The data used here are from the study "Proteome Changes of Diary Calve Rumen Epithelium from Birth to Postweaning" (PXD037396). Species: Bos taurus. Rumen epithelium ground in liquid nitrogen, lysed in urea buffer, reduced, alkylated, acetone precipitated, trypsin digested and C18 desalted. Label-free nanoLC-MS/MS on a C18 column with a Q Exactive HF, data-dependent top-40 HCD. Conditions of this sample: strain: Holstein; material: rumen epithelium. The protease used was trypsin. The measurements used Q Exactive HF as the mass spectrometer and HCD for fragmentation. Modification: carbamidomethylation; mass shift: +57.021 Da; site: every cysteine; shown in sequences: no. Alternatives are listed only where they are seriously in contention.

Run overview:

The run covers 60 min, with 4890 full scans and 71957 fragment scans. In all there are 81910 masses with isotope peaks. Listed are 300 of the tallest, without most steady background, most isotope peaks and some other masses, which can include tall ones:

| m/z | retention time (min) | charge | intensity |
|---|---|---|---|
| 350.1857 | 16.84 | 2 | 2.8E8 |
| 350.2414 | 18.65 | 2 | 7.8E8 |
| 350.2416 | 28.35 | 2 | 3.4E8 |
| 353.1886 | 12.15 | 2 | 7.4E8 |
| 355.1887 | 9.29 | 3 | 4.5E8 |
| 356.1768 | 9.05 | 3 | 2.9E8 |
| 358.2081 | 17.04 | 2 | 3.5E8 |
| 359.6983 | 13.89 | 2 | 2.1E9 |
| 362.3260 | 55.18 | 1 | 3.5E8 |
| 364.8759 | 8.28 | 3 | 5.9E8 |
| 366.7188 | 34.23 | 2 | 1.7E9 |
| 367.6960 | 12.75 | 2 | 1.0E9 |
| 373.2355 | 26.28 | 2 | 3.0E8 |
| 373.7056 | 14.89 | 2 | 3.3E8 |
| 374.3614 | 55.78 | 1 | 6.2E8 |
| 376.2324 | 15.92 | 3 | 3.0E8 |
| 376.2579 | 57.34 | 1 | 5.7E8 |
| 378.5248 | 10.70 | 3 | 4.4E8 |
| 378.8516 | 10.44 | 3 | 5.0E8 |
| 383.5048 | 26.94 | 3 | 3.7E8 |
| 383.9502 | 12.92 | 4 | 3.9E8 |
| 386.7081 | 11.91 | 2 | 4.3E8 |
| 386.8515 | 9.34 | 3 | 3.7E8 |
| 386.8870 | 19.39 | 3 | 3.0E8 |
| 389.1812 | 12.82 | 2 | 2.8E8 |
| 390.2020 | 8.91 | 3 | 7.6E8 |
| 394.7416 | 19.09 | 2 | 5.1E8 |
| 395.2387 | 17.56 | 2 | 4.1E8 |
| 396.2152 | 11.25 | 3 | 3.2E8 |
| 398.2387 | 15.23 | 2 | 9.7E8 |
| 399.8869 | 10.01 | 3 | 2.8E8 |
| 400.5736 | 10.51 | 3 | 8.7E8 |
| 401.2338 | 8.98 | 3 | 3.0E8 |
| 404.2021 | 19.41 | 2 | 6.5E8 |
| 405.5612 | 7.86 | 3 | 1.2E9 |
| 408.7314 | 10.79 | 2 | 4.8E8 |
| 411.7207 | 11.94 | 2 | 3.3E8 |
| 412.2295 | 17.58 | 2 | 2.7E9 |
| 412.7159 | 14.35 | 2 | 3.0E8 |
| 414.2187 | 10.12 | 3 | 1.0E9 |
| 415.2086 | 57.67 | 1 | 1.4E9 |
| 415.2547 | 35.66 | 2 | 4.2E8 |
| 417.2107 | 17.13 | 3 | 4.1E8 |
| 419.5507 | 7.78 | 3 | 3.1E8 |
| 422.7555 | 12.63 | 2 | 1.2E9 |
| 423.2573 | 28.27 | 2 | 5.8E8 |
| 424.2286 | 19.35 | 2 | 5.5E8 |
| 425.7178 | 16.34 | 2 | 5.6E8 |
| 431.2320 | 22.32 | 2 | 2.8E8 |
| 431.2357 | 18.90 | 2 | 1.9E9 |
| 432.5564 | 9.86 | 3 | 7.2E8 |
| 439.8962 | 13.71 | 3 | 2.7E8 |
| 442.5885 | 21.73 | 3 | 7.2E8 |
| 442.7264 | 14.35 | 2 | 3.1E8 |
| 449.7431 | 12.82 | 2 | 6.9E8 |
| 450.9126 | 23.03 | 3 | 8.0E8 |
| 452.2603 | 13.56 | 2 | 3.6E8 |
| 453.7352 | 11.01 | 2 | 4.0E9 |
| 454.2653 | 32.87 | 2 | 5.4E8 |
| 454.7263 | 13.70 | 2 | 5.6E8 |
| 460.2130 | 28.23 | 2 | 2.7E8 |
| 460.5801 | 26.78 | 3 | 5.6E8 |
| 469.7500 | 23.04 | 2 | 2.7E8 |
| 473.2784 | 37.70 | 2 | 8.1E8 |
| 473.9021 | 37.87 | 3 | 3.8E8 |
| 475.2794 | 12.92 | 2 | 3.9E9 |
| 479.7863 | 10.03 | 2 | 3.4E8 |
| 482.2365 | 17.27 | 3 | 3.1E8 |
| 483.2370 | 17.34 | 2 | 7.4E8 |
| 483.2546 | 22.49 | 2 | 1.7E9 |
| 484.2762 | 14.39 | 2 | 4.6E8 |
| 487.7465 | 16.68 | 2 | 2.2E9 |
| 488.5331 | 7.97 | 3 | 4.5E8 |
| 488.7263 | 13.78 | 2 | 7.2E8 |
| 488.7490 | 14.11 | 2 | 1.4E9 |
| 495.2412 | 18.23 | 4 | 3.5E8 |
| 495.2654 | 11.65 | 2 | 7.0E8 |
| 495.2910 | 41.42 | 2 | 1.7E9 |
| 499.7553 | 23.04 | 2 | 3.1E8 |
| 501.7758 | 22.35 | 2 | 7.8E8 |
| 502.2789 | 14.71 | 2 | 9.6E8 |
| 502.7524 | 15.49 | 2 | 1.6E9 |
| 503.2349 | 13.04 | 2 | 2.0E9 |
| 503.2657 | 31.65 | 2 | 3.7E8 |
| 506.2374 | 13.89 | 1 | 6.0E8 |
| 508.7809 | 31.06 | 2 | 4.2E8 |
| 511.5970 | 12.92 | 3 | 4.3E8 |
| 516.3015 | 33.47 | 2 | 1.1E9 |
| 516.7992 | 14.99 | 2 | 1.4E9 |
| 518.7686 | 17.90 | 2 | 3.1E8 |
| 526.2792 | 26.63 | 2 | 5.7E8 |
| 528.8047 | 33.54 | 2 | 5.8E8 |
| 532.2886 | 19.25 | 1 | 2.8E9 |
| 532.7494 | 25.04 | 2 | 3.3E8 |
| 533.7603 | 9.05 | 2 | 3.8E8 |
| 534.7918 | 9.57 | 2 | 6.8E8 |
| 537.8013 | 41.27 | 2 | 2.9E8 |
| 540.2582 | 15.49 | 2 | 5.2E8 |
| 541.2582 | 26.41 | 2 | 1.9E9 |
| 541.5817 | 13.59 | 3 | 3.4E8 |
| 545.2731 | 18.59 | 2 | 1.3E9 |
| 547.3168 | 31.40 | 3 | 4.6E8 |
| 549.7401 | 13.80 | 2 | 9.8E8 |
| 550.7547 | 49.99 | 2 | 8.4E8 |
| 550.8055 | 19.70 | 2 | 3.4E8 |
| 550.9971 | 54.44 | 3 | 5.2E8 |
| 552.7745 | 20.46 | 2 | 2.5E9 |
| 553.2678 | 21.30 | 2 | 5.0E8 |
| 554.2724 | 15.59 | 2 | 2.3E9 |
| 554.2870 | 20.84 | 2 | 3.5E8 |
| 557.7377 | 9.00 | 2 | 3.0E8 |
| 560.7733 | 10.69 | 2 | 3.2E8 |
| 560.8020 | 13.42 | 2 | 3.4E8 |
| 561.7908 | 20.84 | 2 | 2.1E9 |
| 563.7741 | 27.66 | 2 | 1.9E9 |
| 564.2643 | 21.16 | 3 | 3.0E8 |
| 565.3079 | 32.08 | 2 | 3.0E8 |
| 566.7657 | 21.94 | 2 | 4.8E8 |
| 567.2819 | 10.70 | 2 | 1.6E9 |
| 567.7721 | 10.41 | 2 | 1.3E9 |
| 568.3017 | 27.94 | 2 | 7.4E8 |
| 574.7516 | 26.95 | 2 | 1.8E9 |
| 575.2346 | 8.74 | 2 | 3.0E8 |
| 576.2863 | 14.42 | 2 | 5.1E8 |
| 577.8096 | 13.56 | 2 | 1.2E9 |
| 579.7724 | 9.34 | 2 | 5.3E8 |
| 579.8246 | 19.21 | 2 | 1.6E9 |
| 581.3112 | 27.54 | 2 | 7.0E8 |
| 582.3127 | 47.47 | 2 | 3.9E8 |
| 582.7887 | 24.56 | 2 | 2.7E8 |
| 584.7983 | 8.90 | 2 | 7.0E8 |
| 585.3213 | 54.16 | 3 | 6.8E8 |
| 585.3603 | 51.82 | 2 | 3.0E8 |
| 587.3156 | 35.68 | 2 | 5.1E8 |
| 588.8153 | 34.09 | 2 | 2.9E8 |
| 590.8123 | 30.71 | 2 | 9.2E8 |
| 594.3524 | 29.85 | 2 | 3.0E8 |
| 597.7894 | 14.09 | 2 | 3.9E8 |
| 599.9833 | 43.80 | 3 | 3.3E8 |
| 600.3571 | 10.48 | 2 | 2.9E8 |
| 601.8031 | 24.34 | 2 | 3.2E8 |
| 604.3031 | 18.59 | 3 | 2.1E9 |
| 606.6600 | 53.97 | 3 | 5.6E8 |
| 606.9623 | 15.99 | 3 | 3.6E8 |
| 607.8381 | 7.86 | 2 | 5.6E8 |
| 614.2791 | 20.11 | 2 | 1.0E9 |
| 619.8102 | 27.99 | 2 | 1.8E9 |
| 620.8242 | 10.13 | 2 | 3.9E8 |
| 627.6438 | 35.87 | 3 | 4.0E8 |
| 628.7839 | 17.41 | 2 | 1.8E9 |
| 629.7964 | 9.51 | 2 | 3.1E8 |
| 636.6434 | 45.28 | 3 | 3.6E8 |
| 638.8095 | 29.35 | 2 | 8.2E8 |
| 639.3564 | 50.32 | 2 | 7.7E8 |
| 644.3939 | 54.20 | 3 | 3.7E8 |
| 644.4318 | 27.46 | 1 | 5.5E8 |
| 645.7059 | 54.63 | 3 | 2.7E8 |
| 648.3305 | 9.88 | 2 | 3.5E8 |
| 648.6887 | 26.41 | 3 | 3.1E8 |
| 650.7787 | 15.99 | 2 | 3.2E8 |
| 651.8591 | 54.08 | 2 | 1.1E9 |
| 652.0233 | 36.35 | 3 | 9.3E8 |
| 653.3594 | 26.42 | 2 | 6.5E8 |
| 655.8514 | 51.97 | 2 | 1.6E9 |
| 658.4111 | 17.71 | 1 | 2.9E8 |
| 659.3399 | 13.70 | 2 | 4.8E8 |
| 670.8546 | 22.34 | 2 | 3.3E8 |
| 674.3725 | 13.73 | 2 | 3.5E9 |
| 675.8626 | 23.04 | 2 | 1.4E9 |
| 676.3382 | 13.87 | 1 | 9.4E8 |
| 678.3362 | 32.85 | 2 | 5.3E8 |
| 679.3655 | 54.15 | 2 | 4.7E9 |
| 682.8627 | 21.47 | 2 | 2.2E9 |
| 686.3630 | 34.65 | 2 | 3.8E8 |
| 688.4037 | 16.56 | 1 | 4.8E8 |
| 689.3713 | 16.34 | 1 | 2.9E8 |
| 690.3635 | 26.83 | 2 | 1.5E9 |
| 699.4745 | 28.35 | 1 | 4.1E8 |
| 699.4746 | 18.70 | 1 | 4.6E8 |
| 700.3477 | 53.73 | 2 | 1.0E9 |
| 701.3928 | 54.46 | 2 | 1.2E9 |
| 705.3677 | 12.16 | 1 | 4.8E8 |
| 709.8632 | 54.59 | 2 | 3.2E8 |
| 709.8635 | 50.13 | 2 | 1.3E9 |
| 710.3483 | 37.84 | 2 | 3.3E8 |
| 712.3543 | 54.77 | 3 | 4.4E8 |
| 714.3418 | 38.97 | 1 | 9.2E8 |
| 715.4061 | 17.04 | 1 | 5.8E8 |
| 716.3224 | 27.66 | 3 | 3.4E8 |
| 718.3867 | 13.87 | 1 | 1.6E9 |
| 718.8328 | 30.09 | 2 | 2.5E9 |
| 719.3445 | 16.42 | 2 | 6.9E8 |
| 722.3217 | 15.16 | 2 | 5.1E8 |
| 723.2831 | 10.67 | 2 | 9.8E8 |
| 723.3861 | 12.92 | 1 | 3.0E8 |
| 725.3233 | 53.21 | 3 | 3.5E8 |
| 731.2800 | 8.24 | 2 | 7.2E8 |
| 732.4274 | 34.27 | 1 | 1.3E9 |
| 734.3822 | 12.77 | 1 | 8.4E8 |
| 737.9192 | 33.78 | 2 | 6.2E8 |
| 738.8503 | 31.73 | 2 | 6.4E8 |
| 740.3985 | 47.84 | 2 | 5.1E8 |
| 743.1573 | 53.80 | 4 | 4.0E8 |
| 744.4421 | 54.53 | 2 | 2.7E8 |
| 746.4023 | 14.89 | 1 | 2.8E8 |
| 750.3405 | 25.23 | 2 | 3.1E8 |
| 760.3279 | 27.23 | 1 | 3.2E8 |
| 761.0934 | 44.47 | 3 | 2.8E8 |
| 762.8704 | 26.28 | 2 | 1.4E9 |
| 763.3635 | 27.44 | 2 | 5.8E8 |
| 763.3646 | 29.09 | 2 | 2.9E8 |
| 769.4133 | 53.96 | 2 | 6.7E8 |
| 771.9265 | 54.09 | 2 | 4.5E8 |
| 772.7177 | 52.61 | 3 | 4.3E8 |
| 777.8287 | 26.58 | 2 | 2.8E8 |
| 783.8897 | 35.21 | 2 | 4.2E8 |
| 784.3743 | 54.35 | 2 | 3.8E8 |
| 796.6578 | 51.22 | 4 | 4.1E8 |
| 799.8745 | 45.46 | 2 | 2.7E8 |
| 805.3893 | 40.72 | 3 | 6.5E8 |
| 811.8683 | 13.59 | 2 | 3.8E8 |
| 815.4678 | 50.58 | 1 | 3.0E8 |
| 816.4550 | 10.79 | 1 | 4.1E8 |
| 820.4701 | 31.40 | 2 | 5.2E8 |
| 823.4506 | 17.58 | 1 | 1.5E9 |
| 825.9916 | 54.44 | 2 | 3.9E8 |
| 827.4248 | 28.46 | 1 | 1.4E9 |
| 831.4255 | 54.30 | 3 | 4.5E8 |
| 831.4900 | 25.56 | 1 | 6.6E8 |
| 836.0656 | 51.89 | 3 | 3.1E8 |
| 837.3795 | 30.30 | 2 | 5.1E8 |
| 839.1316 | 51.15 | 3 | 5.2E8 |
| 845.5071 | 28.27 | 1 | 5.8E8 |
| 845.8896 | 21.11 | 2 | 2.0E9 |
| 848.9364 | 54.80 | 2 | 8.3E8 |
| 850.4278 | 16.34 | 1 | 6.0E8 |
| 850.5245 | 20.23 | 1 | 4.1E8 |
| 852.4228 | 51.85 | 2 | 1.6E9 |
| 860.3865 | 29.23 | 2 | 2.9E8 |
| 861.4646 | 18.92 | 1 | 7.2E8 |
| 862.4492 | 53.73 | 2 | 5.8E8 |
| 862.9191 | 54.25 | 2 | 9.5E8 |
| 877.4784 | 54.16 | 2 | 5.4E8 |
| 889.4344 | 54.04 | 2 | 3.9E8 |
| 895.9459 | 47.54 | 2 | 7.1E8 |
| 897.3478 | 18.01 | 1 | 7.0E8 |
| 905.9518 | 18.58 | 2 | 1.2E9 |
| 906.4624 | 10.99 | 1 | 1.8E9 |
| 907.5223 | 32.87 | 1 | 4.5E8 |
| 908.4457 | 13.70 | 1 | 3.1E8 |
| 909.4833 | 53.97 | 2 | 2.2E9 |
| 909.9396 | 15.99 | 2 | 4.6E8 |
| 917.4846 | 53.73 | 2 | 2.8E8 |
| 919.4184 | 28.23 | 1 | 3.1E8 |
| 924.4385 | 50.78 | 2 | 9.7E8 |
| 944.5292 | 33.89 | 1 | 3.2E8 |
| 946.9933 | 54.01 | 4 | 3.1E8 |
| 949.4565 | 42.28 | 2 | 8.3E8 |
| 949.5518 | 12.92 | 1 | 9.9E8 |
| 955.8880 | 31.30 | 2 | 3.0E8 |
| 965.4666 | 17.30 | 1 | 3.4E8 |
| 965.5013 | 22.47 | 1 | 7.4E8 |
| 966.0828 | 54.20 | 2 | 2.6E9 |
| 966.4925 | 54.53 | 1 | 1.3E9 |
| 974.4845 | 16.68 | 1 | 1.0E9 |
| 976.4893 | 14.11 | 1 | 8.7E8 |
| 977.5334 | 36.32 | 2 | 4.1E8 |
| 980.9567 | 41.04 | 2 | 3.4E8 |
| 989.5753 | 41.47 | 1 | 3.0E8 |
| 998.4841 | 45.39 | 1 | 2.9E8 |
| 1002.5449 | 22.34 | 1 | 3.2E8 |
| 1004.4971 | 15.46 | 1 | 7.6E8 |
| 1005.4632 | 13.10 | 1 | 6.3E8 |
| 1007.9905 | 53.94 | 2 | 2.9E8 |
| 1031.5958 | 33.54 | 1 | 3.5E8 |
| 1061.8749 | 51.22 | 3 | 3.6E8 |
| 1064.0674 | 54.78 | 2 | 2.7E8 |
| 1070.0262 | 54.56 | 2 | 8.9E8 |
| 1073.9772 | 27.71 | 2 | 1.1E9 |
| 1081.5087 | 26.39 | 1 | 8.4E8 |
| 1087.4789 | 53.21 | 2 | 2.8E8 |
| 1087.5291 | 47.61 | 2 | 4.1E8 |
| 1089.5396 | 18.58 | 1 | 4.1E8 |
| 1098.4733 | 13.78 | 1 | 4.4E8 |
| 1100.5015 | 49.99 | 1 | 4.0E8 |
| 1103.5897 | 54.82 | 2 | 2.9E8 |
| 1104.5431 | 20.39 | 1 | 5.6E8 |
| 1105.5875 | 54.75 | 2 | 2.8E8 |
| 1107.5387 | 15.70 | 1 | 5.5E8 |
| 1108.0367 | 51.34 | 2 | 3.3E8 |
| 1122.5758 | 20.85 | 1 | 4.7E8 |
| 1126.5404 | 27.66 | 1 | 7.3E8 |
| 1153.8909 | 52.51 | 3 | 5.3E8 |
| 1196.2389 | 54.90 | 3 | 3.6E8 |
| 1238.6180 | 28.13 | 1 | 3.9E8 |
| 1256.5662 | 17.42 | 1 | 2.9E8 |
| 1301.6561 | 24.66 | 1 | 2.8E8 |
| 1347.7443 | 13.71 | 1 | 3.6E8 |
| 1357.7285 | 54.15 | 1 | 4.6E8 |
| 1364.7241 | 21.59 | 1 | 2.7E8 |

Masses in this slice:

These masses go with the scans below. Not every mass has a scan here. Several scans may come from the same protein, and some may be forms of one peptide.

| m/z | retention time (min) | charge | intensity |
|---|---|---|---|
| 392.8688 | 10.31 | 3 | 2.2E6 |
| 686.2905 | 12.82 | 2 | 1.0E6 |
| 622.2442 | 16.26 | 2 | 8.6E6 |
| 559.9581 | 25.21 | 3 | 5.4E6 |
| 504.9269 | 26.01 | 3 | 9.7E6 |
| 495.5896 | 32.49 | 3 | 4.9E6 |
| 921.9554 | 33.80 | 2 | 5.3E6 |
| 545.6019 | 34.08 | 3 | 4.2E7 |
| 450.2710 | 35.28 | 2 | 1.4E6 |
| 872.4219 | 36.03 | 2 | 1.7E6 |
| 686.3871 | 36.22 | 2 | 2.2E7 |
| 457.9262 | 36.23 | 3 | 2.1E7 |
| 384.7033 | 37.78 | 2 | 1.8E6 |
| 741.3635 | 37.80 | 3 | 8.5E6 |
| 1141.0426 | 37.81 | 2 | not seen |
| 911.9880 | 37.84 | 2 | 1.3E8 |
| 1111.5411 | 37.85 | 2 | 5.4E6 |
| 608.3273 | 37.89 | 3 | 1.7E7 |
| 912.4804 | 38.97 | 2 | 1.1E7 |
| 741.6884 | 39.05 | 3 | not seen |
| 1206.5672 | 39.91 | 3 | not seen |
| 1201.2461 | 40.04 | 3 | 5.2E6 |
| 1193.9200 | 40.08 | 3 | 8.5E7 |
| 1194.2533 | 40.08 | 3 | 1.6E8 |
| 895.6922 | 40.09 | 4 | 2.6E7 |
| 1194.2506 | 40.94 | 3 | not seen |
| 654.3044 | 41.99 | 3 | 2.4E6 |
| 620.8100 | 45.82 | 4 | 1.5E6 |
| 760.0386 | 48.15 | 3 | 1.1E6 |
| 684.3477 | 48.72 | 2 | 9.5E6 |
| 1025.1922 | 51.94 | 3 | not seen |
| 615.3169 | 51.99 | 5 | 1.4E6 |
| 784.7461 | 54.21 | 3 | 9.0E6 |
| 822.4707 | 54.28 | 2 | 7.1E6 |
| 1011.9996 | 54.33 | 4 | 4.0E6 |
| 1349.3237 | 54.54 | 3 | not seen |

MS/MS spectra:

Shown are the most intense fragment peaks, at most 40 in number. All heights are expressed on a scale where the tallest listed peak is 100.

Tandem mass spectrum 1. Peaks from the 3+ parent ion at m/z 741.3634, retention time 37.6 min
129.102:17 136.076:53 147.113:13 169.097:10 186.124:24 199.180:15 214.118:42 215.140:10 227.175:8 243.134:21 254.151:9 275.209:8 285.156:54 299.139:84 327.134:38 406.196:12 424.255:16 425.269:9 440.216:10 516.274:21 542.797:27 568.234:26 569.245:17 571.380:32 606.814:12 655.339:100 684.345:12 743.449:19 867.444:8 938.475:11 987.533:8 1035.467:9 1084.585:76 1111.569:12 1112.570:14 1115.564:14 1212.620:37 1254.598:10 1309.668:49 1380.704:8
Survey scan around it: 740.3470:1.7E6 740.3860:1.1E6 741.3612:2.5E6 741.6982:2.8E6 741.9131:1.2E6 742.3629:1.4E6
Peptide: YYLELCAPPGNSDPEQLKK (0.90)
Peak identities: 147.113 is y1; 275.209 is y2; 1115.564 is y10; 1212.620 is y11; 606.814 is y11 2+; 1309.668 is y12; 655.339 is y12 2+; 1380.704 is y13; 327.134 is b2; 440.216 is b3; 129.102 is y1-H2O; 299.139 is a2; 169.097 is int. AP; 215.140 is int. LE-CO; 243.134 is int. LE; 406.196 is int. YLE; 568.234 is int. PPGNSD; 136.076 is immonium Y

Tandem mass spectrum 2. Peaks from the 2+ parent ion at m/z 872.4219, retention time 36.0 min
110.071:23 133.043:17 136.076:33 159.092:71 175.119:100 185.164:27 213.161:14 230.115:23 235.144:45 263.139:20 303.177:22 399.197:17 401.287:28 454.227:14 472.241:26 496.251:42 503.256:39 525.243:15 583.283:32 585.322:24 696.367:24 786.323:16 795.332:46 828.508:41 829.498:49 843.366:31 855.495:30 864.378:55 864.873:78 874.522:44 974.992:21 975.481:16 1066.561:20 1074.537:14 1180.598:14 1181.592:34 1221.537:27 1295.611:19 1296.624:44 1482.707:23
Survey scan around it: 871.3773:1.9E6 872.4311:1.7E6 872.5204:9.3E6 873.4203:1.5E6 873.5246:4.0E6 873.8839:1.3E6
Peptide: VYWDNGAQ[Deamidated]IISPHDK (0.55) or VYWDN[Deamidated]GAQIISPHDK (0.40)
Localization is not certain.
Peak identities under the best match: 399.197 is y3; 496.251 is y4; 583.283 is y5; 696.367 is y6; 1066.561 is y10; 1180.598 is y11; 1295.611 is y12; 263.139 is b2; 1482.707 is b13; 235.144 is a2; 110.071 is immonium H; 136.076 is immonium Y; 159.092 is immonium W

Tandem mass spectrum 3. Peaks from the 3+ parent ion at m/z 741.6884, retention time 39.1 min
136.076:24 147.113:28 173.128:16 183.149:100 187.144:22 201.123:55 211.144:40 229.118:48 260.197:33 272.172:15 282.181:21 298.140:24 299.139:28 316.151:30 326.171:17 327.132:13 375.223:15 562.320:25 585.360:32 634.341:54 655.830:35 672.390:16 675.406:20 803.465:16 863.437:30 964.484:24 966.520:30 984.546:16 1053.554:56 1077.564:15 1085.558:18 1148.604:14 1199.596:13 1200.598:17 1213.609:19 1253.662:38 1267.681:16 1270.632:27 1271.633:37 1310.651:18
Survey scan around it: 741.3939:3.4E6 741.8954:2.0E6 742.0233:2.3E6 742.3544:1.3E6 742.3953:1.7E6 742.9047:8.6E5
Peptide: YYLELCAPPGN[Deamidated]SDPEQLKK (0.40) or YYLELCAPPGNSDPEQ[Deamidated]LKK (0.10)
Localization is not certain.
Peak identities under the best match: 147.113 is y1; 1213.609 is y11; 1310.651 is y12; 655.830 is y12 2+; 327.132 is b2; 299.139 is a2; 136.076 is immonium Y

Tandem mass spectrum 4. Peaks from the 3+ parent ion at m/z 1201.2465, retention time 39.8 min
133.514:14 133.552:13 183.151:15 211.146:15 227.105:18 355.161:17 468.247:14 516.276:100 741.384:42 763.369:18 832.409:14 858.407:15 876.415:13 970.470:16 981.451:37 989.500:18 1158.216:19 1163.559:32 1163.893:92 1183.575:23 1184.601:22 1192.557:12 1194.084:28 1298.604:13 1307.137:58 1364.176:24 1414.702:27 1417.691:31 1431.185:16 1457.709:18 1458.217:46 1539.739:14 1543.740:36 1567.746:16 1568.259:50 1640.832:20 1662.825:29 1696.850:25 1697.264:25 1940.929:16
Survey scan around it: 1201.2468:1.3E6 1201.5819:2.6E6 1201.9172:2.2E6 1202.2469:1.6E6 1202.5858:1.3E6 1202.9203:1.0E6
Peptide: IPEQGYSTLPEPCPVRDPEPVYTNVPQPGNTK plus a sodium ion in place of a proton (+21.982 Da), site not determined (0.40)
Peak identities: 516.276 is y5; 741.384 is y7; 1662.825 is y15; 1194.084 is y21 2+; 1307.137 is y23 2+; 1457.709 is y26 2+; 1567.746 is y28 2+; 1163.559 is y31 3+; 211.146 is b2; 468.247 is b4; 876.415 is b8; 989.500 is b9; 970.470 is b17 2+; 1192.557 is b21 2+; 1431.185 is b25 2+; 1543.740 is b27 2+; 1298.604 is y23-NH3 2+; 858.407 is b8-H2O; 1183.575 is b21-H2O 2+; 183.151 is a2; 227.105 is int. PE; 355.161 is int. PEQ; 1163.893 is y31 3+ isotope; 1458.217 is y26 2+ isotope; 1568.259 is y28 2+ isotope

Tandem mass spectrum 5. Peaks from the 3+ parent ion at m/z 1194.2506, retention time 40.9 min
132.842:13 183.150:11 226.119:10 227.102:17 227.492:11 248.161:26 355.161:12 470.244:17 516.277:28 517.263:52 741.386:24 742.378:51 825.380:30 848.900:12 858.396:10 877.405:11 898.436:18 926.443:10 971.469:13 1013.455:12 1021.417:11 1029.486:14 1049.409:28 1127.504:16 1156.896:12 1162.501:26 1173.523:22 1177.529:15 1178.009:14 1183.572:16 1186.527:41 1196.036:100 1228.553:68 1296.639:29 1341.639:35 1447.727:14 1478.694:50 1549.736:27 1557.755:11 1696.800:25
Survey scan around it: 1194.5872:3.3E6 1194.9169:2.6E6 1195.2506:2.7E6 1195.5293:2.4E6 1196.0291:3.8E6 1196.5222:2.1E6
Peptide: IPEQGYSTLPEPCPVRDPEPVYTNVPQPGN[Deamidated]TK (0.50)
Peak identities: 248.161 is y2; 517.263 is y5; 742.378 is y7; 1183.572 is y21 2+; 1296.639 is y23 2+; 858.396 is b8-H2O; 971.469 is b9-H2O; 183.150 is a2; 355.161 is int. PEQ

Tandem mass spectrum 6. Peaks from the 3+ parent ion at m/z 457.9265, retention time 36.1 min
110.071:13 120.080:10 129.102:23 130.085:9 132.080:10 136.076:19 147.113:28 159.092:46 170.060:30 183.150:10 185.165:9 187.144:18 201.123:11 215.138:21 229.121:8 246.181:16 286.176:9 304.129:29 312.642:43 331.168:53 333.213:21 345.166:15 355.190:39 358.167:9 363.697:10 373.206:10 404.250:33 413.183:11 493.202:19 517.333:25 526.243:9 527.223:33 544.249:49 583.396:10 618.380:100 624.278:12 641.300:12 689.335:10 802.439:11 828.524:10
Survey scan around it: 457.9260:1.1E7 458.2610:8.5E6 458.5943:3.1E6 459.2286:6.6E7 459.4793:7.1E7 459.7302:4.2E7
Peptide: WDKNPLTLASVK (0.99)
Peak identities: 147.113 is y1; 246.181 is y2; 333.213 is y3; 404.250 is y4; 517.333 is y5; 618.380 is y6; 828.524 is y8; 544.249 is b4; 641.300 is b5; 129.102 is y1-H2O; 130.085 is y1-NH3; 413.183 is b3-NH3; 526.243 is b4-H2O; 527.223 is b4-NH3; 624.278 is b5-NH3; 312.642 is b5-NH3 2+; 187.144 is int. LT-CO; 215.138 is int. LT; 286.176 is int. TLA; 373.206 is int. TLAS; 159.092 is immonium W

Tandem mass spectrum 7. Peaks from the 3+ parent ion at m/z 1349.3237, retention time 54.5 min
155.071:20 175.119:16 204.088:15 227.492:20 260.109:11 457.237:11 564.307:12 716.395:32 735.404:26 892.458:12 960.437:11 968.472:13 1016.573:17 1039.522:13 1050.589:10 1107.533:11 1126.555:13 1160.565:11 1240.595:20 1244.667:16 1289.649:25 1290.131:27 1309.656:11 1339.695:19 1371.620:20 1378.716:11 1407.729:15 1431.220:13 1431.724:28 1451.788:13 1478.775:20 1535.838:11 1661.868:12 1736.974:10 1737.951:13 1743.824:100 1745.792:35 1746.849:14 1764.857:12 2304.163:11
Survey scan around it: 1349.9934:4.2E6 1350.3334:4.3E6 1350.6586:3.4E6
Peptide: GISQAIEENLEPWPQAWDDSVLN[Deamidated]GSLLLHDPSASINK as its M+1 isotope (0.55)
Peak identities: 716.395 is y7; 968.472 is y9; 1451.788 is y14; 1289.649 is y24 2+; 1431.220 is y26 2+; 457.237 is b5; 1661.868 is y16-H2O; 1039.522 is y20-H2O 2+; 1746.849 is b16-NH3; 1431.724 is y26 2+ isotope

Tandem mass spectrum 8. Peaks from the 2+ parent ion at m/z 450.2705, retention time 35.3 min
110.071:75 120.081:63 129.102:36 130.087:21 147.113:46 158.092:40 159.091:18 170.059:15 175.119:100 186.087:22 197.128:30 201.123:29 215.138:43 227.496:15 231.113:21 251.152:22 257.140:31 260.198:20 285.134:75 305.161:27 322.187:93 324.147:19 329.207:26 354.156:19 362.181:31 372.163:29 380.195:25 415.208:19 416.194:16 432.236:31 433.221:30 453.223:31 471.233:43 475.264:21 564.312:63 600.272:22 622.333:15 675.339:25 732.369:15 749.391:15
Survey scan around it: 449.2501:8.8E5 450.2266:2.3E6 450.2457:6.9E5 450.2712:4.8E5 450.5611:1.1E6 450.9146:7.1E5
Peptide: ELHLFLK (0.95)
Peak identities: 147.113 is y1; 260.198 is y2; 329.207 is y5 2+; 380.195 is b3; 129.102 is y1-H2O; 130.087 is y1-NH3; 362.181 is b3-H2O; 475.264 is b4-H2O; 622.333 is b5-H2O; 215.138 is a2; 110.071 is immonium H; 120.081 is immonium F

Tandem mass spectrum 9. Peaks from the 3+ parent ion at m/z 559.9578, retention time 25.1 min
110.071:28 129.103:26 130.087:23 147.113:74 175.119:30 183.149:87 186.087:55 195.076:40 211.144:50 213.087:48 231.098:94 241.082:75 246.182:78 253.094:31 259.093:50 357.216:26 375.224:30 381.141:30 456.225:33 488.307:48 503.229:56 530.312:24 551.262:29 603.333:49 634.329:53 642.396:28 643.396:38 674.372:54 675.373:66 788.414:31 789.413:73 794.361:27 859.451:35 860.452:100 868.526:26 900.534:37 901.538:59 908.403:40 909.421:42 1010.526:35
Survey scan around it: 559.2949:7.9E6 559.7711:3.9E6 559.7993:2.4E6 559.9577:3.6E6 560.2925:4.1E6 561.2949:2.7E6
Peptide: QPFTPPPGPEQQQVK (0.60)
Peak identities: 147.113 is y1; 246.182 is y2; 1010.526 is y9; 129.103 is y1-H2O; 130.087 is y1-NH3; 357.216 is y3-NH3; 456.225 is b4-H2O

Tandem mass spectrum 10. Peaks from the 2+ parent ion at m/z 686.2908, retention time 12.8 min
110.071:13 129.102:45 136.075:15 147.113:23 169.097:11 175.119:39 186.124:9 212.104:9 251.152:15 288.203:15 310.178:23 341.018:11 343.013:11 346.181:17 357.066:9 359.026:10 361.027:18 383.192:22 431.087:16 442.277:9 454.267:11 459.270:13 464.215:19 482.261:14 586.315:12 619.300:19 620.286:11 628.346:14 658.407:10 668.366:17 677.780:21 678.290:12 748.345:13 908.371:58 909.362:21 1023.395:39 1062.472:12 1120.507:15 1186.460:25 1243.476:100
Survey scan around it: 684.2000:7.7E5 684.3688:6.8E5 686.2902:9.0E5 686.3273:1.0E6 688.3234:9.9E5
Peptide: KGYDCECLGGGR (0.99)
Peak identities: 175.119 is y1; 346.181 is y4; 459.270 is y5; 619.300 is y6; 748.345 is y7; 908.371 is y8; 1023.395 is y9; 1186.460 is y10; 1243.476 is y11; 186.124 is b2; 464.215 is b4; 169.097 is b2-NH3; 677.780 is prec-NH3 2+; 136.075 is immonium Y

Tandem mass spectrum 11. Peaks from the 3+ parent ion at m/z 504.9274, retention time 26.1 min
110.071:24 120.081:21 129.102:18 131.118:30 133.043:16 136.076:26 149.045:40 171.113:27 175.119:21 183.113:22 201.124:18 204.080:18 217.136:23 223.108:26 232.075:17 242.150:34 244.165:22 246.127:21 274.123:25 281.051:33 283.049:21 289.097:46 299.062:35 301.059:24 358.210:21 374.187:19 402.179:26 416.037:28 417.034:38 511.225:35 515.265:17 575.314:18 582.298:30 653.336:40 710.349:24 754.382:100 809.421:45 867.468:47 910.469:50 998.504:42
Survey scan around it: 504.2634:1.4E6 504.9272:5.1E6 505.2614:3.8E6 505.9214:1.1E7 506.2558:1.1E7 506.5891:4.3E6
Peptide: LCAGIMITASHNPK (0.99)
Peak identities: 244.165 is y2; 358.210 is y3; 582.298 is y5; 653.336 is y6; 754.382 is y7; 867.468 is y8; 998.504 is y9; 274.123 is b2; 402.179 is b4; 515.265 is b5; 129.102 is y1-H2O; 246.127 is a2; 374.187 is a4; 242.150 is int. AGI; 289.097 is int. CAG; 110.071 is immonium H; 133.043 is immonium C(cam)

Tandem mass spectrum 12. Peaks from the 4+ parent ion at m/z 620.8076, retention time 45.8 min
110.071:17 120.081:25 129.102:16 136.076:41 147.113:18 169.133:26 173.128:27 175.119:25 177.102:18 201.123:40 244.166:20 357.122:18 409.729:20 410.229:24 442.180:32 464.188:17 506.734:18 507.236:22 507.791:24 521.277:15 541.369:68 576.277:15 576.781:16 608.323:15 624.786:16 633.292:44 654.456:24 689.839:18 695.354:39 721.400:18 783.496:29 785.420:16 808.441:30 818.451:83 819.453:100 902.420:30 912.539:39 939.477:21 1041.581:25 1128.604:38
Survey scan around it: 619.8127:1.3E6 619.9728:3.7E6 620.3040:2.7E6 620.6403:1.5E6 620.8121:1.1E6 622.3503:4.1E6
Peptide: EKNQDHSALQNLYMLSSTVSSK (0.90)
Peak identities: 147.113 is y1; 608.323 is y6; 695.354 is y7; 808.441 is y8; 939.477 is y9; 576.277 is b10 2+; 633.292 is b11 2+; 689.839 is b12 2+; 129.102 is y1-H2O; 624.786 is b11-NH3 2+; 521.277 is int. LYML; 110.071 is immonium H; 136.076 is immonium Y; 576.781 is b10 2+ isotope
Probably mixed in: LSEEELPAILK, charge 2, m/z 621.35; its peaks: 201.123 is b2; 541.369 is y5; 654.456 is y6; 783.496 is y7; 912.539 is y8; 1041.581 is y9

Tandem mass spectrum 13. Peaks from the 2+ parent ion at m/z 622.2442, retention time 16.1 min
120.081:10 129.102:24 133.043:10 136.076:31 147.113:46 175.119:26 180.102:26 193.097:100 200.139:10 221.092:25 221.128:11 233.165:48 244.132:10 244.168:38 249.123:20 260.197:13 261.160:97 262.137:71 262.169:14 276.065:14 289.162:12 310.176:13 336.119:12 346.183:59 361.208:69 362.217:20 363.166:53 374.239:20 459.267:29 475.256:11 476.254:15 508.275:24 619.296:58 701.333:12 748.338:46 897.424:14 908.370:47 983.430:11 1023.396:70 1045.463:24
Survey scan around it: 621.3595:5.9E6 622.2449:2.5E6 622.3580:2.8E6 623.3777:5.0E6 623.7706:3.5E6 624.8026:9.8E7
Compared with scan 10, the neutral mass is about 128.09 Da lighter. Shared peaks include that scan's y1, y4, y5, y6, y7, y8 and y9. Moved by the same mass: that scan's b4 to 336.119 (b3 here).
Peptide: GYDCECLGGGR (0.99)
Peak identities: 175.119 is y1; 289.162 is y3; 346.183 is y4; 459.267 is y5; 619.296 is y6; 748.338 is y7; 908.370 is y8; 1023.396 is y9; 221.092 is b2; 336.119 is b3; 193.097 is a2; 276.065 is int. DC; 133.043 is immonium C(cam); 136.076 is immonium Y

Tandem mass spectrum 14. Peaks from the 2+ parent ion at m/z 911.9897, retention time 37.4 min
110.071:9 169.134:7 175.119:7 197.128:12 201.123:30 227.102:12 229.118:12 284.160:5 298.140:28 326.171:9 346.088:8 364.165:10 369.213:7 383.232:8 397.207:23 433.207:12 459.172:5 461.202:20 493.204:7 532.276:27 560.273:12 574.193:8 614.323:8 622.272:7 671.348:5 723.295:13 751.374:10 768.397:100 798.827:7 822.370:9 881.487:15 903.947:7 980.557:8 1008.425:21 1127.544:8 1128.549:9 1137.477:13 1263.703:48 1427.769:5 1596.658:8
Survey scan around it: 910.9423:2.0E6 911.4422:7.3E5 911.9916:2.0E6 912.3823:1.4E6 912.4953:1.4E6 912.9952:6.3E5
Peptide: VPEAYPSVVIPGPNQQK (0.99)
Peak identities: 614.323 is y5; 671.348 is y6; 768.397 is y7; 881.487 is y8; 980.557 is y9; 1263.703 is y12; 197.128 is b2; 326.171 is b3; 397.207 is b4; 560.273 is b5; 751.374 is y7-NH3; 169.134 is a2; 369.213 is a4; 532.276 is a5; 227.102 is int. PE; 284.160 is int. PSV; 298.140 is int. PEA; 383.232 is int. PSVV; 461.202 is int. PEAY
Probably mixed in: DIDDDLEGEVTEECGK, charge 2, m/z 912.38; its peaks: 229.118 is b2; 364.165 is y3; 459.172 is b4; 493.204 is y4; 723.295 is y6; 822.370 is y7; 1008.425 is y9; 1137.477 is y10

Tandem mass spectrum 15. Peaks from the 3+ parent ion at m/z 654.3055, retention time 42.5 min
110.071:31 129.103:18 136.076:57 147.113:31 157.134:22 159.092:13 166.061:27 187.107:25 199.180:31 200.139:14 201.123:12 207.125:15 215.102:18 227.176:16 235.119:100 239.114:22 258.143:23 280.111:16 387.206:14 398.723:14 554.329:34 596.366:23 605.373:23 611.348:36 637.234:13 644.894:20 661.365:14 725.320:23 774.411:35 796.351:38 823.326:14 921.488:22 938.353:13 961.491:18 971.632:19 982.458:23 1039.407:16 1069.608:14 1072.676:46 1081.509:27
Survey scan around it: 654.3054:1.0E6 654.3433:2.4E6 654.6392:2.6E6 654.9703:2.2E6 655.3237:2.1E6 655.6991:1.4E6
Peptide: LGAQWGSCCSHLGTSLAR (0.55) or YPIEHGIITNWDDMEK (0.10)
The fragments do not clearly separate these candidates.
Peak identities under the best match: 796.351 is y14 2+; 110.071 is immonium H; 159.092 is immonium W
Probably mixed in: ILCFYGPPGVGK, charge 2, m/z 654.34; its peaks: 147.113 is y1; 227.176 is b2; 387.206 is b3; 554.329 is y6; 611.348 is y7; 774.411 is y8; 921.488 is y9; 1081.509 is y10

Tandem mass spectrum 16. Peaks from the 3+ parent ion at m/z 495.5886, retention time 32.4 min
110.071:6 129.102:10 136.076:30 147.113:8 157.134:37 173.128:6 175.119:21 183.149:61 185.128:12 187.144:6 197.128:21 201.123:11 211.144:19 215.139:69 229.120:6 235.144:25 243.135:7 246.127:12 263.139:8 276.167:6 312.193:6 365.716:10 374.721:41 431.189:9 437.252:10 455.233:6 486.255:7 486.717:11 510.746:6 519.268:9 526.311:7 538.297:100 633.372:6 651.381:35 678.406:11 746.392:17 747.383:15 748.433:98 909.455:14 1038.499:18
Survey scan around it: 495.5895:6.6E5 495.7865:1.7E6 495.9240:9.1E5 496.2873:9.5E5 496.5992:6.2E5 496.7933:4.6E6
Peptide: AIYVEYGYHITR (0.99)
Peak identities: 175.119 is y1; 276.167 is y2; 526.311 is y4; 746.392 is y6; 909.455 is y7; 455.233 is y7 2+; 1038.499 is y8; 185.128 is b2; 510.746 is y8-H2O 2+; 157.134 is a2; 110.071 is immonium H; 136.076 is immonium Y

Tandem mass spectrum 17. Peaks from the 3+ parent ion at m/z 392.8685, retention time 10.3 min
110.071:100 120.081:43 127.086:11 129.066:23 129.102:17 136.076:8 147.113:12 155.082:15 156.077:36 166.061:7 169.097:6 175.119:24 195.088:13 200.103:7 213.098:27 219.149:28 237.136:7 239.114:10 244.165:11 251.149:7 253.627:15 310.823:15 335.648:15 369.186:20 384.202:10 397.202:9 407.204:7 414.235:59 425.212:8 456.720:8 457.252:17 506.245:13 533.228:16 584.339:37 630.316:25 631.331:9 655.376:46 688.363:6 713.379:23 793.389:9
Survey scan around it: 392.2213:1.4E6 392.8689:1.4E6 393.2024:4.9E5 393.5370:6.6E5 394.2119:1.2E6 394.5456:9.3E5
Peptide: FVHTSVHGVGH (0.99)
Peak identities: 156.077 is y1; 213.098 is y2; 369.186 is y4; 506.245 is y5; 253.627 is y5 2+; 793.389 is y8; 397.202 is y8 2+; 310.823 is y9 3+; 384.202 is b3; 195.088 is y2-H2O; 456.720 is y9-H2O 2+; 219.149 is a2; 237.136 is int. VH; 239.114 is int. HT; 425.212 is int. VHTS; 110.071 is immonium H; 120.081 is immonium F

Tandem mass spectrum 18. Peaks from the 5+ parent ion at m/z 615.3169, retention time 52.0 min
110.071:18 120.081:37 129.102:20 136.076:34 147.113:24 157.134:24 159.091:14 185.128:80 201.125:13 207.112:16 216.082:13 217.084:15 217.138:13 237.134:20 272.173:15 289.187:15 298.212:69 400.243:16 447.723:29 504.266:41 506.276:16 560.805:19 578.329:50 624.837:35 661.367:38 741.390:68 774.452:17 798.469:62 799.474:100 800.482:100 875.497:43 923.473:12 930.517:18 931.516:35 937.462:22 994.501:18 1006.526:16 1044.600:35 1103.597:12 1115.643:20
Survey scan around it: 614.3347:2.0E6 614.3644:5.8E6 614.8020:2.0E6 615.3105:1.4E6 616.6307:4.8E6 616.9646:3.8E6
Peptide: RLEAAHTDLLQLLESEKDLEEAEEYK (0.60)
Peak identities: 147.113 is y1; 447.723 is b8 2+; 504.266 is b9 2+; 560.805 is b10 2+; 624.837 is b11 2+; 129.102 is y1-H2O; 110.071 is immonium H; 136.076 is immonium Y

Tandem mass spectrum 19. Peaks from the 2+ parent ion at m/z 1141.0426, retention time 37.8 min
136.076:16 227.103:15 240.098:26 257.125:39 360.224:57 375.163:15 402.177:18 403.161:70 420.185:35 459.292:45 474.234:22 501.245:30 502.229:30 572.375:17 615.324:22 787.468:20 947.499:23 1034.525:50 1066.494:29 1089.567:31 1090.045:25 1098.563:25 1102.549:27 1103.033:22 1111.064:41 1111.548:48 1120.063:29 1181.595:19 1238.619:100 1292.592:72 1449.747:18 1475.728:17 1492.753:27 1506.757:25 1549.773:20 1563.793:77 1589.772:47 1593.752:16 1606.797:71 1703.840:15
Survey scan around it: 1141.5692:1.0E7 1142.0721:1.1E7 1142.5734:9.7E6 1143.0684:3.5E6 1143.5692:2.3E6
Peptide: IPEQGYSTLPEPCPVRDPEP (0.60)
Peak identities: 1066.494 is y9; 1292.592 is y11; 1593.752 is y14; 227.103 is y2-H2O; 136.076 is immonium Y

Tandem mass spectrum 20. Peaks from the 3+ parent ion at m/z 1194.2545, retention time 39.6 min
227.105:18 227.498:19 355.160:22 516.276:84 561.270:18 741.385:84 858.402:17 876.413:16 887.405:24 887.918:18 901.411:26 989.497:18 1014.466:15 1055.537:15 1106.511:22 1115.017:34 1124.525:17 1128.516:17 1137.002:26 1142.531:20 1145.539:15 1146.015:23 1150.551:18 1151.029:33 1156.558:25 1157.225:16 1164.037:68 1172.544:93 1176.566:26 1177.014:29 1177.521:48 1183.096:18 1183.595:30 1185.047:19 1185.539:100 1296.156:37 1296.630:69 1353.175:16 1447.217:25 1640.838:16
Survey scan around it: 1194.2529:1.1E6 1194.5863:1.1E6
Peptide: IPEQGYSTLPEPCPVRDPEPVYTN[Deamidated]VPQPGNTK (0.15) or IPEQGYSTLPEPCPVRDPEPVYTNVPQPGNTK as its M+1 isotope (0.15)
Peak identities under the best match: 516.276 is y5; 741.385 is y7; 1183.595 is y21 2+; 1296.630 is y23 2+; 1353.175 is y24 2+; 1447.217 is y26 2+; 1156.558 is y31 3+; 876.413 is b8; 989.497 is b9; 858.402 is b8-H2O; 355.160 is int. PEQ

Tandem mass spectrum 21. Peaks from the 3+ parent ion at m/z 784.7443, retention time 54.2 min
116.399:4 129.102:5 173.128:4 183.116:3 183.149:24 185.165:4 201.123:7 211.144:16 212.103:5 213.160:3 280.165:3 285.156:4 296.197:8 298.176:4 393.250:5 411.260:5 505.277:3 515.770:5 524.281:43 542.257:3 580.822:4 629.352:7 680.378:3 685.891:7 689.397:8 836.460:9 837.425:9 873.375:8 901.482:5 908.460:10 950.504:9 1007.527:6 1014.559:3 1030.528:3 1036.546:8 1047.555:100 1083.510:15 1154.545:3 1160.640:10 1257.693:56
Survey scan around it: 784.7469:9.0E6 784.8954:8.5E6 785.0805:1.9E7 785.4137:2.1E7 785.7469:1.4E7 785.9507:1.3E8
Peptide: IVTVNSMVGIIAAPLSTGYCASK (0.90)
Peak identities: 873.375 is y8; 1083.510 is y10; 542.257 is y10 2+; 1154.545 is y11; 213.160 is b2; 901.482 is b9; 1014.559 is b10; 129.102 is y1-H2O; 296.197 is b3-H2O; 185.165 is a2

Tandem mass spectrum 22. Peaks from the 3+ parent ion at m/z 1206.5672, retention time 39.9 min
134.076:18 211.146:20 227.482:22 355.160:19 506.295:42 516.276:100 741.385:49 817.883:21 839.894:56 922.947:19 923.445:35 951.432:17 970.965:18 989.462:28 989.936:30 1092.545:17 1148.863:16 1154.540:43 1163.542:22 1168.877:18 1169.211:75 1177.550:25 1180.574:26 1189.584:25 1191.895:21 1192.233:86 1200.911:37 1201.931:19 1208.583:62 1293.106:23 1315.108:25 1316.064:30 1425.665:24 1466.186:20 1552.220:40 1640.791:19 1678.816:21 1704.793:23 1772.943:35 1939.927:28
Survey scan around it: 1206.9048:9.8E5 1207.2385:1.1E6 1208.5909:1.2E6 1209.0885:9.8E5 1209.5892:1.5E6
Peptide: IPEQGYSTLPEPCPVRDPEPVYTNVPQPGNTK with a calcium ion in place of two protons (+37.947 Da) (unlocalised) (0.40)
Peak identities: 516.276 is y5; 741.385 is y7; 839.894 is y15 2+; 1315.108 is y23 2+; 1168.877 is y31 3+; 211.146 is b2; 1939.927 is b17; 1200.911 is prec-NH3 3+; 355.160 is int. PEQ

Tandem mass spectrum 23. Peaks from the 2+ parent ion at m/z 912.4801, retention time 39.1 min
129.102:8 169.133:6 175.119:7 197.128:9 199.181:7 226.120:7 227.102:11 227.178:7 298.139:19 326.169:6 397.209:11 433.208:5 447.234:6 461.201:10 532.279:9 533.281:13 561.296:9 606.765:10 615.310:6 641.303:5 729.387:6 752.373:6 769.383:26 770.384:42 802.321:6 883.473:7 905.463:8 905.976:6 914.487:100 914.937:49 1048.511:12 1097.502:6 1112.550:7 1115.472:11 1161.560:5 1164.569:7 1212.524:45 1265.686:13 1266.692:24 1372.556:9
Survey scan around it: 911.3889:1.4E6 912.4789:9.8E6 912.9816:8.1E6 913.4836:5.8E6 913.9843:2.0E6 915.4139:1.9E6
Peptide: VPEAYPSVVIPGPN[Deamidated]QQK (0.20) or VPEAYPSVVIPGPNQQ[Deamidated]K (0.10) or VPEAYPSVVIPGPNQ[Deamidated]QK (0.05)
Localization is not certain.
Peak identities under the best match: 615.310 is y5; 769.383 is y7; 197.128 is b2; 326.169 is b3; 397.209 is b4; 129.102 is y1-H2O; 169.133 is a2

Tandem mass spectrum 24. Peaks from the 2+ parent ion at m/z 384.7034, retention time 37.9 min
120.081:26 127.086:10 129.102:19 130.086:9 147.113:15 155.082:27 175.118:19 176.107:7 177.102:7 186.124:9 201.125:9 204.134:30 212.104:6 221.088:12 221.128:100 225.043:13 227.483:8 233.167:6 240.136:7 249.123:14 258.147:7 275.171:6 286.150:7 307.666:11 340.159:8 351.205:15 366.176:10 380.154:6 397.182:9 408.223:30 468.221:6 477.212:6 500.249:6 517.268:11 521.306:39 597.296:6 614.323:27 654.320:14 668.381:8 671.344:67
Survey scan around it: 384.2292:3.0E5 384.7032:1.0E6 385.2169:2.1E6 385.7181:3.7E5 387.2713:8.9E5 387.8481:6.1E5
Peptide: PGPNQQK (0.99)
Peak identities: 147.113 is y1; 275.171 is y2; 517.268 is y4; 614.323 is y5; 307.666 is y5 2+; 671.344 is y6; 155.082 is b2; 366.176 is b4; 129.102 is y1-H2O; 130.086 is y1-NH3; 258.147 is y2-NH3; 500.249 is y4-NH3; 597.296 is y5-NH3; 654.320 is y6-NH3; 477.212 is b5-NH3; 127.086 is a2; 340.159 is int. PNQ; 397.182 is int. GPNQ; 468.221 is int. PNQQ

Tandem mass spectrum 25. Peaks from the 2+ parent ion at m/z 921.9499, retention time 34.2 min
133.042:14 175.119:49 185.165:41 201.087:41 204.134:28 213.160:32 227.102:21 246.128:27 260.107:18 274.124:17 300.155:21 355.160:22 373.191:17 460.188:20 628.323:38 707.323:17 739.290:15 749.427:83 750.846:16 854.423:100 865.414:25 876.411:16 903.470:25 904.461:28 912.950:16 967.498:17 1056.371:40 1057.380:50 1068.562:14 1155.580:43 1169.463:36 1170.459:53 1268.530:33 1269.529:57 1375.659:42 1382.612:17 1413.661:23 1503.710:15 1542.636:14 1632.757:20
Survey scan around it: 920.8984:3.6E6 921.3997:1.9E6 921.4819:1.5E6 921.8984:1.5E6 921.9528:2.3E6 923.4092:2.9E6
Peptide: IPEQGYSTLPEPCPVR (0.99)
Peak identities: 175.119 is y1; 628.323 is y5; 854.423 is y7; 967.498 is y8; 1068.562 is y9; 1155.580 is y10; 1375.659 is y12; 1503.710 is y13; 1632.757 is y14; 865.414 is y15 2+; 876.411 is b8; 912.950 is prec-H2O 2+; 355.160 is int. PEQ; 133.042 is immonium C(cam)
Probably mixed in: EAVCIVLSDDTCSDEK, charge 2, m/z 920.90; its peaks: 201.087 is b2; 300.155 is b3; 460.188 is b4; 739.290 is y6; 1056.371 is y9; 1169.463 is y10; 1268.530 is y11

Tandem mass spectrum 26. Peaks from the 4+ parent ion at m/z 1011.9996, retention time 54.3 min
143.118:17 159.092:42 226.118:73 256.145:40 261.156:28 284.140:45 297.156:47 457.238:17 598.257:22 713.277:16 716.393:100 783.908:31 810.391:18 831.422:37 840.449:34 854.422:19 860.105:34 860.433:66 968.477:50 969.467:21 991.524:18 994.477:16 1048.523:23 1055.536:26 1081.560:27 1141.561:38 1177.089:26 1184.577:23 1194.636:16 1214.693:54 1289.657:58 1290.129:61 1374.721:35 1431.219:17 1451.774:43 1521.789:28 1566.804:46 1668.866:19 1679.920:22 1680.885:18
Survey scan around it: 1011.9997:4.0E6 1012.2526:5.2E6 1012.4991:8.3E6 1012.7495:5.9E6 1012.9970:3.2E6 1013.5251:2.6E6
Peptide: GISQAIEENLEPWPQAWDDSVLN[Deamidated]GSLLLHDPSASINK (0.90)
Peak identities: 261.156 is y2; 716.393 is y7; 831.422 is y8; 968.477 is y9; 1081.560 is y10; 1194.636 is y11; 1451.774 is y14; 1566.804 is y15; 783.908 is y15 2+; 1679.920 is y16; 840.449 is y16 2+; 1048.523 is y20 2+; 1141.561 is y21 2+; 1177.089 is y22 2+; 1289.657 is y24 2+; 860.105 is y24 3+; 1431.219 is y26 2+; 969.467 is y35 4+; 457.238 is b5; 1055.536 is b10; 1184.577 is b11; 810.391 is b8-H2O; 143.118 is a2; 226.118 is int. PQ; 256.145 is int. PW-CO; 284.140 is int. PW; 297.156 is int. PQA; 598.257 is int. PQAWD; 159.092 is immonium W; 860.433 is y24 3+ isotope

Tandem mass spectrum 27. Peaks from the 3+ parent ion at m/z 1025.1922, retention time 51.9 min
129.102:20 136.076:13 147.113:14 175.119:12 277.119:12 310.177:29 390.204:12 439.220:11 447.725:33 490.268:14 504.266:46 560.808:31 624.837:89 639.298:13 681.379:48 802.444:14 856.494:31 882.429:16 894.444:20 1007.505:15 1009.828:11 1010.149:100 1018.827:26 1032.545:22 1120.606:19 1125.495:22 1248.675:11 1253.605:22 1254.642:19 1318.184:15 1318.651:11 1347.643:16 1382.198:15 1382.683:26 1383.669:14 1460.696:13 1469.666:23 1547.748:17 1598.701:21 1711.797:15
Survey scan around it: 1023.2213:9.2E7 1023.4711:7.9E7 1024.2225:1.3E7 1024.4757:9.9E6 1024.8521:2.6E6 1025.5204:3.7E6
Peptide: RLEAAHTDLLQLLESEKDLEEAEEYK as its M+1 isotope (0.99)
Peak identities: 147.113 is y1; 310.177 is y2; 439.220 is y3; 639.298 is y5; 1125.495 is y9; 1253.605 is y10; 1469.666 is y12; 1598.701 is y13; 1711.797 is y14; 894.444 is b8; 447.725 is b8 2+; 504.266 is b9 2+; 1120.606 is b10; 560.808 is b10 2+; 1248.675 is b11; 624.837 is b11 2+; 681.379 is b12 2+; 802.444 is b14 2+; 1382.198 is b24 2+; 129.102 is y1-H2O; 136.076 is immonium Y

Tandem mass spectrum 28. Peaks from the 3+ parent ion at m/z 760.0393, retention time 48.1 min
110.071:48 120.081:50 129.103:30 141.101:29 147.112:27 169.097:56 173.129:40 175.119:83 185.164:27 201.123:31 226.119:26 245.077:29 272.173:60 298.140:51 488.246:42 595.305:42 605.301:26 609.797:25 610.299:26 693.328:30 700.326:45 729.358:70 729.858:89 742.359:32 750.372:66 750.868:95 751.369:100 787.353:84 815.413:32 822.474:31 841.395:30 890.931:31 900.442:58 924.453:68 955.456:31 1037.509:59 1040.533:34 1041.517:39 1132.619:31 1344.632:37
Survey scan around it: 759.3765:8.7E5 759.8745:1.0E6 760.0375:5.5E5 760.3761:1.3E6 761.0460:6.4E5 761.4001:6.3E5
Peptide: LSPAEVCLEELHLSPDSEPR (0.99)
Peak identities: 175.119 is y1; 272.173 is y2; 488.246 is y4; 700.326 is y6; 787.353 is y7; 900.442 is y8; 1037.509 is y9; 841.395 is y14 2+; 890.931 is y15 2+; 955.456 is y16 2+; 201.123 is b2; 173.129 is a2; 298.140 is int. PAE; 110.071 is immonium H

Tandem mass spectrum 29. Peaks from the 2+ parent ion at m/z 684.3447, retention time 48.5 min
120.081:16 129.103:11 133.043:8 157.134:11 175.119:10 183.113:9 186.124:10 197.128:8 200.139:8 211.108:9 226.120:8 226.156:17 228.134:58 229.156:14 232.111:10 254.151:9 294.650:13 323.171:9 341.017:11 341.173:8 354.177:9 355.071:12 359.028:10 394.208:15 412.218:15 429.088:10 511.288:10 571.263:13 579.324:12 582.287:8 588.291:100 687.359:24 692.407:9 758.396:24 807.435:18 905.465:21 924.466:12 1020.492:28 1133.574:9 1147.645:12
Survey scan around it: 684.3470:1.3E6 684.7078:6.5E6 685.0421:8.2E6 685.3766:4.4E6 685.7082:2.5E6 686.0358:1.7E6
Peptide: ALCVDTSLDVFK (0.60)
Peak identities: 924.466 is y8; 129.103 is y1-H2O; 157.134 is a2; 120.081 is immonium F; 133.043 is immonium C(cam)

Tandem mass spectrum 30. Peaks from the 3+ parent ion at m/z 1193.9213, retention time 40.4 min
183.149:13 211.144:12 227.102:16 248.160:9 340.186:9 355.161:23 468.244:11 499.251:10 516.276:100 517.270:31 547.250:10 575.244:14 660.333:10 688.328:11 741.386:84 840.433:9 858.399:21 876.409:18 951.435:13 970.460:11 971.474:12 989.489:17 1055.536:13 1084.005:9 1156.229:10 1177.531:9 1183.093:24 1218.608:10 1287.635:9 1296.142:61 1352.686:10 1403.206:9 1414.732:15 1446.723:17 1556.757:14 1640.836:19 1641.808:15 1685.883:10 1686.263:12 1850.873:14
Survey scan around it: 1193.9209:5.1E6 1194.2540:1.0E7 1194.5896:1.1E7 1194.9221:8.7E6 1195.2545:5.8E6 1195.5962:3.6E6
Peptide: IPEQGYSTLPEPCPVRDPEPVYTNVPQPGNTK (0.90)
Peak identities: 248.160 is y2; 516.276 is y5; 741.386 is y7; 1055.536 is y10; 1218.608 is y11; 1414.732 is y13; 1640.836 is y15; 1183.093 is y21 2+; 1296.142 is y23 2+; 1352.686 is y24 2+; 1403.206 is y25 2+; 1446.723 is y26 2+; 1556.757 is y28 2+; 1156.229 is y31 3+; 211.144 is b2; 340.186 is b3; 468.244 is b4; 688.328 is b6; 876.409 is b8; 989.489 is b9; 970.460 is b17 2+; 499.251 is y5-NH3; 1287.635 is y23-NH3 2+; 858.399 is b8-H2O; 971.474 is b9-H2O; 183.149 is a2; 660.333 is a6; 227.102 is int. PE; 355.161 is int. PEQ; 575.244 is int. PEQGY

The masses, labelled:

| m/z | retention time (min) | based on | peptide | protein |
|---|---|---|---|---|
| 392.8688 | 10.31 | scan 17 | FVHTSVHGVGH | PGM2 |
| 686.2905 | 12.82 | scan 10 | KGYDCECLGGGR | PHPT1 |
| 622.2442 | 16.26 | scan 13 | GYDCECLGGGR | PHPT1 |
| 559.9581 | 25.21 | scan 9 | QPFTPPPGPEQQQVK (uncertain) | Uncharacterized protein (A0A3Q1LK53), if the peptide is right |
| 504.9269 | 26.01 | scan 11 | LCAGIMITASHNPK | PGM2 |
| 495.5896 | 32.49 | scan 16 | AIYVEYGYHITR | PGM2 |
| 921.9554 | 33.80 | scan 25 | IPEQGYSTLPEPCPVR | Uncharacterized protein (A0A3Q1LK53) |
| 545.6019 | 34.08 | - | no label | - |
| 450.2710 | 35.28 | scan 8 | ELHLFLK | AMPD3 |
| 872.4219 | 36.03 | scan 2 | VYWDNGAQ[Deamidated]IISPHDK (site uncertain) | PGM2 |
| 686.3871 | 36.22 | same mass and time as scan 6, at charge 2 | WDKNPLTLASVK | PGM2 |
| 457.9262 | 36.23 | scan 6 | WDKNPLTLASVK | PGM2 |
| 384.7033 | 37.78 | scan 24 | PGPNQQK | Uncharacterized protein (A0A3Q1LK53) |
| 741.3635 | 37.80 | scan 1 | YYLELCAPPGNSDPEQLKK | PGM2 |
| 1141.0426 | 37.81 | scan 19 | IPEQGYSTLPEPCPVRDPEP (uncertain) | Uncharacterized protein (A0A3Q1LK53), if the peptide is right |
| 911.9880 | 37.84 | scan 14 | VPEAYPSVVIPGPNQQK | Uncharacterized protein (A0A3Q1LK53) |
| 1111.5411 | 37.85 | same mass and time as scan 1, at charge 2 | YYLELCAPPGNSDPEQLKK | PGM2 |
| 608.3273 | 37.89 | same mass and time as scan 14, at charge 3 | VPEAYPSVVIPGPNQQK | Uncharacterized protein (A0A3Q1LK53) |
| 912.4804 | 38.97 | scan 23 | VPEAYPSVVIPGPN[Deamidated]QQK (only a guess) | Uncharacterized protein (A0A3Q1LK53), if the peptide is right |
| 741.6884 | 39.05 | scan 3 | YYLELCAPPGN[Deamidated]SDPEQLKK (only a guess) | PGM2, if the peptide is right |
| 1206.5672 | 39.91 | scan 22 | IPEQGYSTLPEPCPVRDPEPVYTNVPQPGNTK with a calcium ion in place of two protons (+37.947 Da) (unlocalised) (only a guess) | Uncharacterized protein (A0A3Q1LK53), if the peptide is right |
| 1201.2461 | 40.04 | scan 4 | IPEQGYSTLPEPCPVRDPEPVYTNVPQPGNTK, carrying a sodium ion in place of a proton (+21.982 Da) at an undetermined site (only a guess) | Uncharacterized protein (A0A3Q1LK53), if the peptide is right |
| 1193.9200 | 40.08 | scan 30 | IPEQGYSTLPEPCPVRDPEPVYTNVPQPGNTK | Uncharacterized protein (A0A3Q1LK53) |
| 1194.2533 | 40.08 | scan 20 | IPEQGYSTLPEPCPVRDPEPVYTN[Deamidated]VPQPGNTK (only a guess) | Uncharacterized protein (A0A3Q1LK53), if the peptide is right |
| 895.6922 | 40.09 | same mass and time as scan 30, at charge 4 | IPEQGYSTLPEPCPVRDPEPVYTNVPQPGNTK | Uncharacterized protein (A0A3Q1LK53) |
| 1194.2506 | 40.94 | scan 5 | IPEQGYSTLPEPCPVRDPEPVYTNVPQPGN[Deamidated]TK (uncertain) | Uncharacterized protein (A0A3Q1LK53), if the peptide is right |
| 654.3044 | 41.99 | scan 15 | LGAQWGSCCSHLGTSLAR (uncertain) | - |
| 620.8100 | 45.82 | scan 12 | EKNQDHSALQNLYMLSSTVSSK | PGM2 |
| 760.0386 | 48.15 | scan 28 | LSPAEVCLEELHLSPDSEPR | LSP1 |
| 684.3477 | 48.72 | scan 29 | ALCVDTSLDVFK (uncertain) | DHRS7, if the peptide is right |
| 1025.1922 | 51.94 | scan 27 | RLEAAHTDLLQLLESEKDLEEAEEYK as its M+1 isotope | TBCA |
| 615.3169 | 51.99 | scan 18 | RLEAAHTDLLQLLESEKDLEEAEEYK (uncertain) | TBCA, if the peptide is right |
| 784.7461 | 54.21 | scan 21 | IVTVNSMVGIIAAPLSTGYCASK | DHRS7 |
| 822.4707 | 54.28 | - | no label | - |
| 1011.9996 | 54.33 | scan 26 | GISQAIEENLEPWPQAWDDSVLN[Deamidated]GSLLLHDPSASINK | PGM2 |
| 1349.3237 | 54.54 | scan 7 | GISQAIEENLEPWPQAWDDSVLN[Deamidated]GSLLLHDPSASINK as its M+1 isotope (uncertain) | PGM2, if the peptide is right |

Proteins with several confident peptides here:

- Scans 1, 2, 6, 11, 12, 16, 17 and 26: 8 peptides of PGM2 protein (PGM2, A6QQ11). These scans cover residues 40-51, 171-184, 191-242, 265-275, 376-397, 482-493 and 583-601 of its 627 residues. Scans 3 and 7 may belong here too.
- Scans 10 and 13: 2 peptides of 14 kDa phosphohistidine phosphatase (PHPT1, Q32PA4). These scans cover residues 67-78 of its 125 residues.
- Scans 14, 24, 25 and 30: 4 peptides of Uncharacterized protein (LOC783113, A0A3Q1LK53). These scans cover residues 54-102 of its 106 residues. Scans 4, 5, 9, 19, 20, 22 and 23 may belong here too.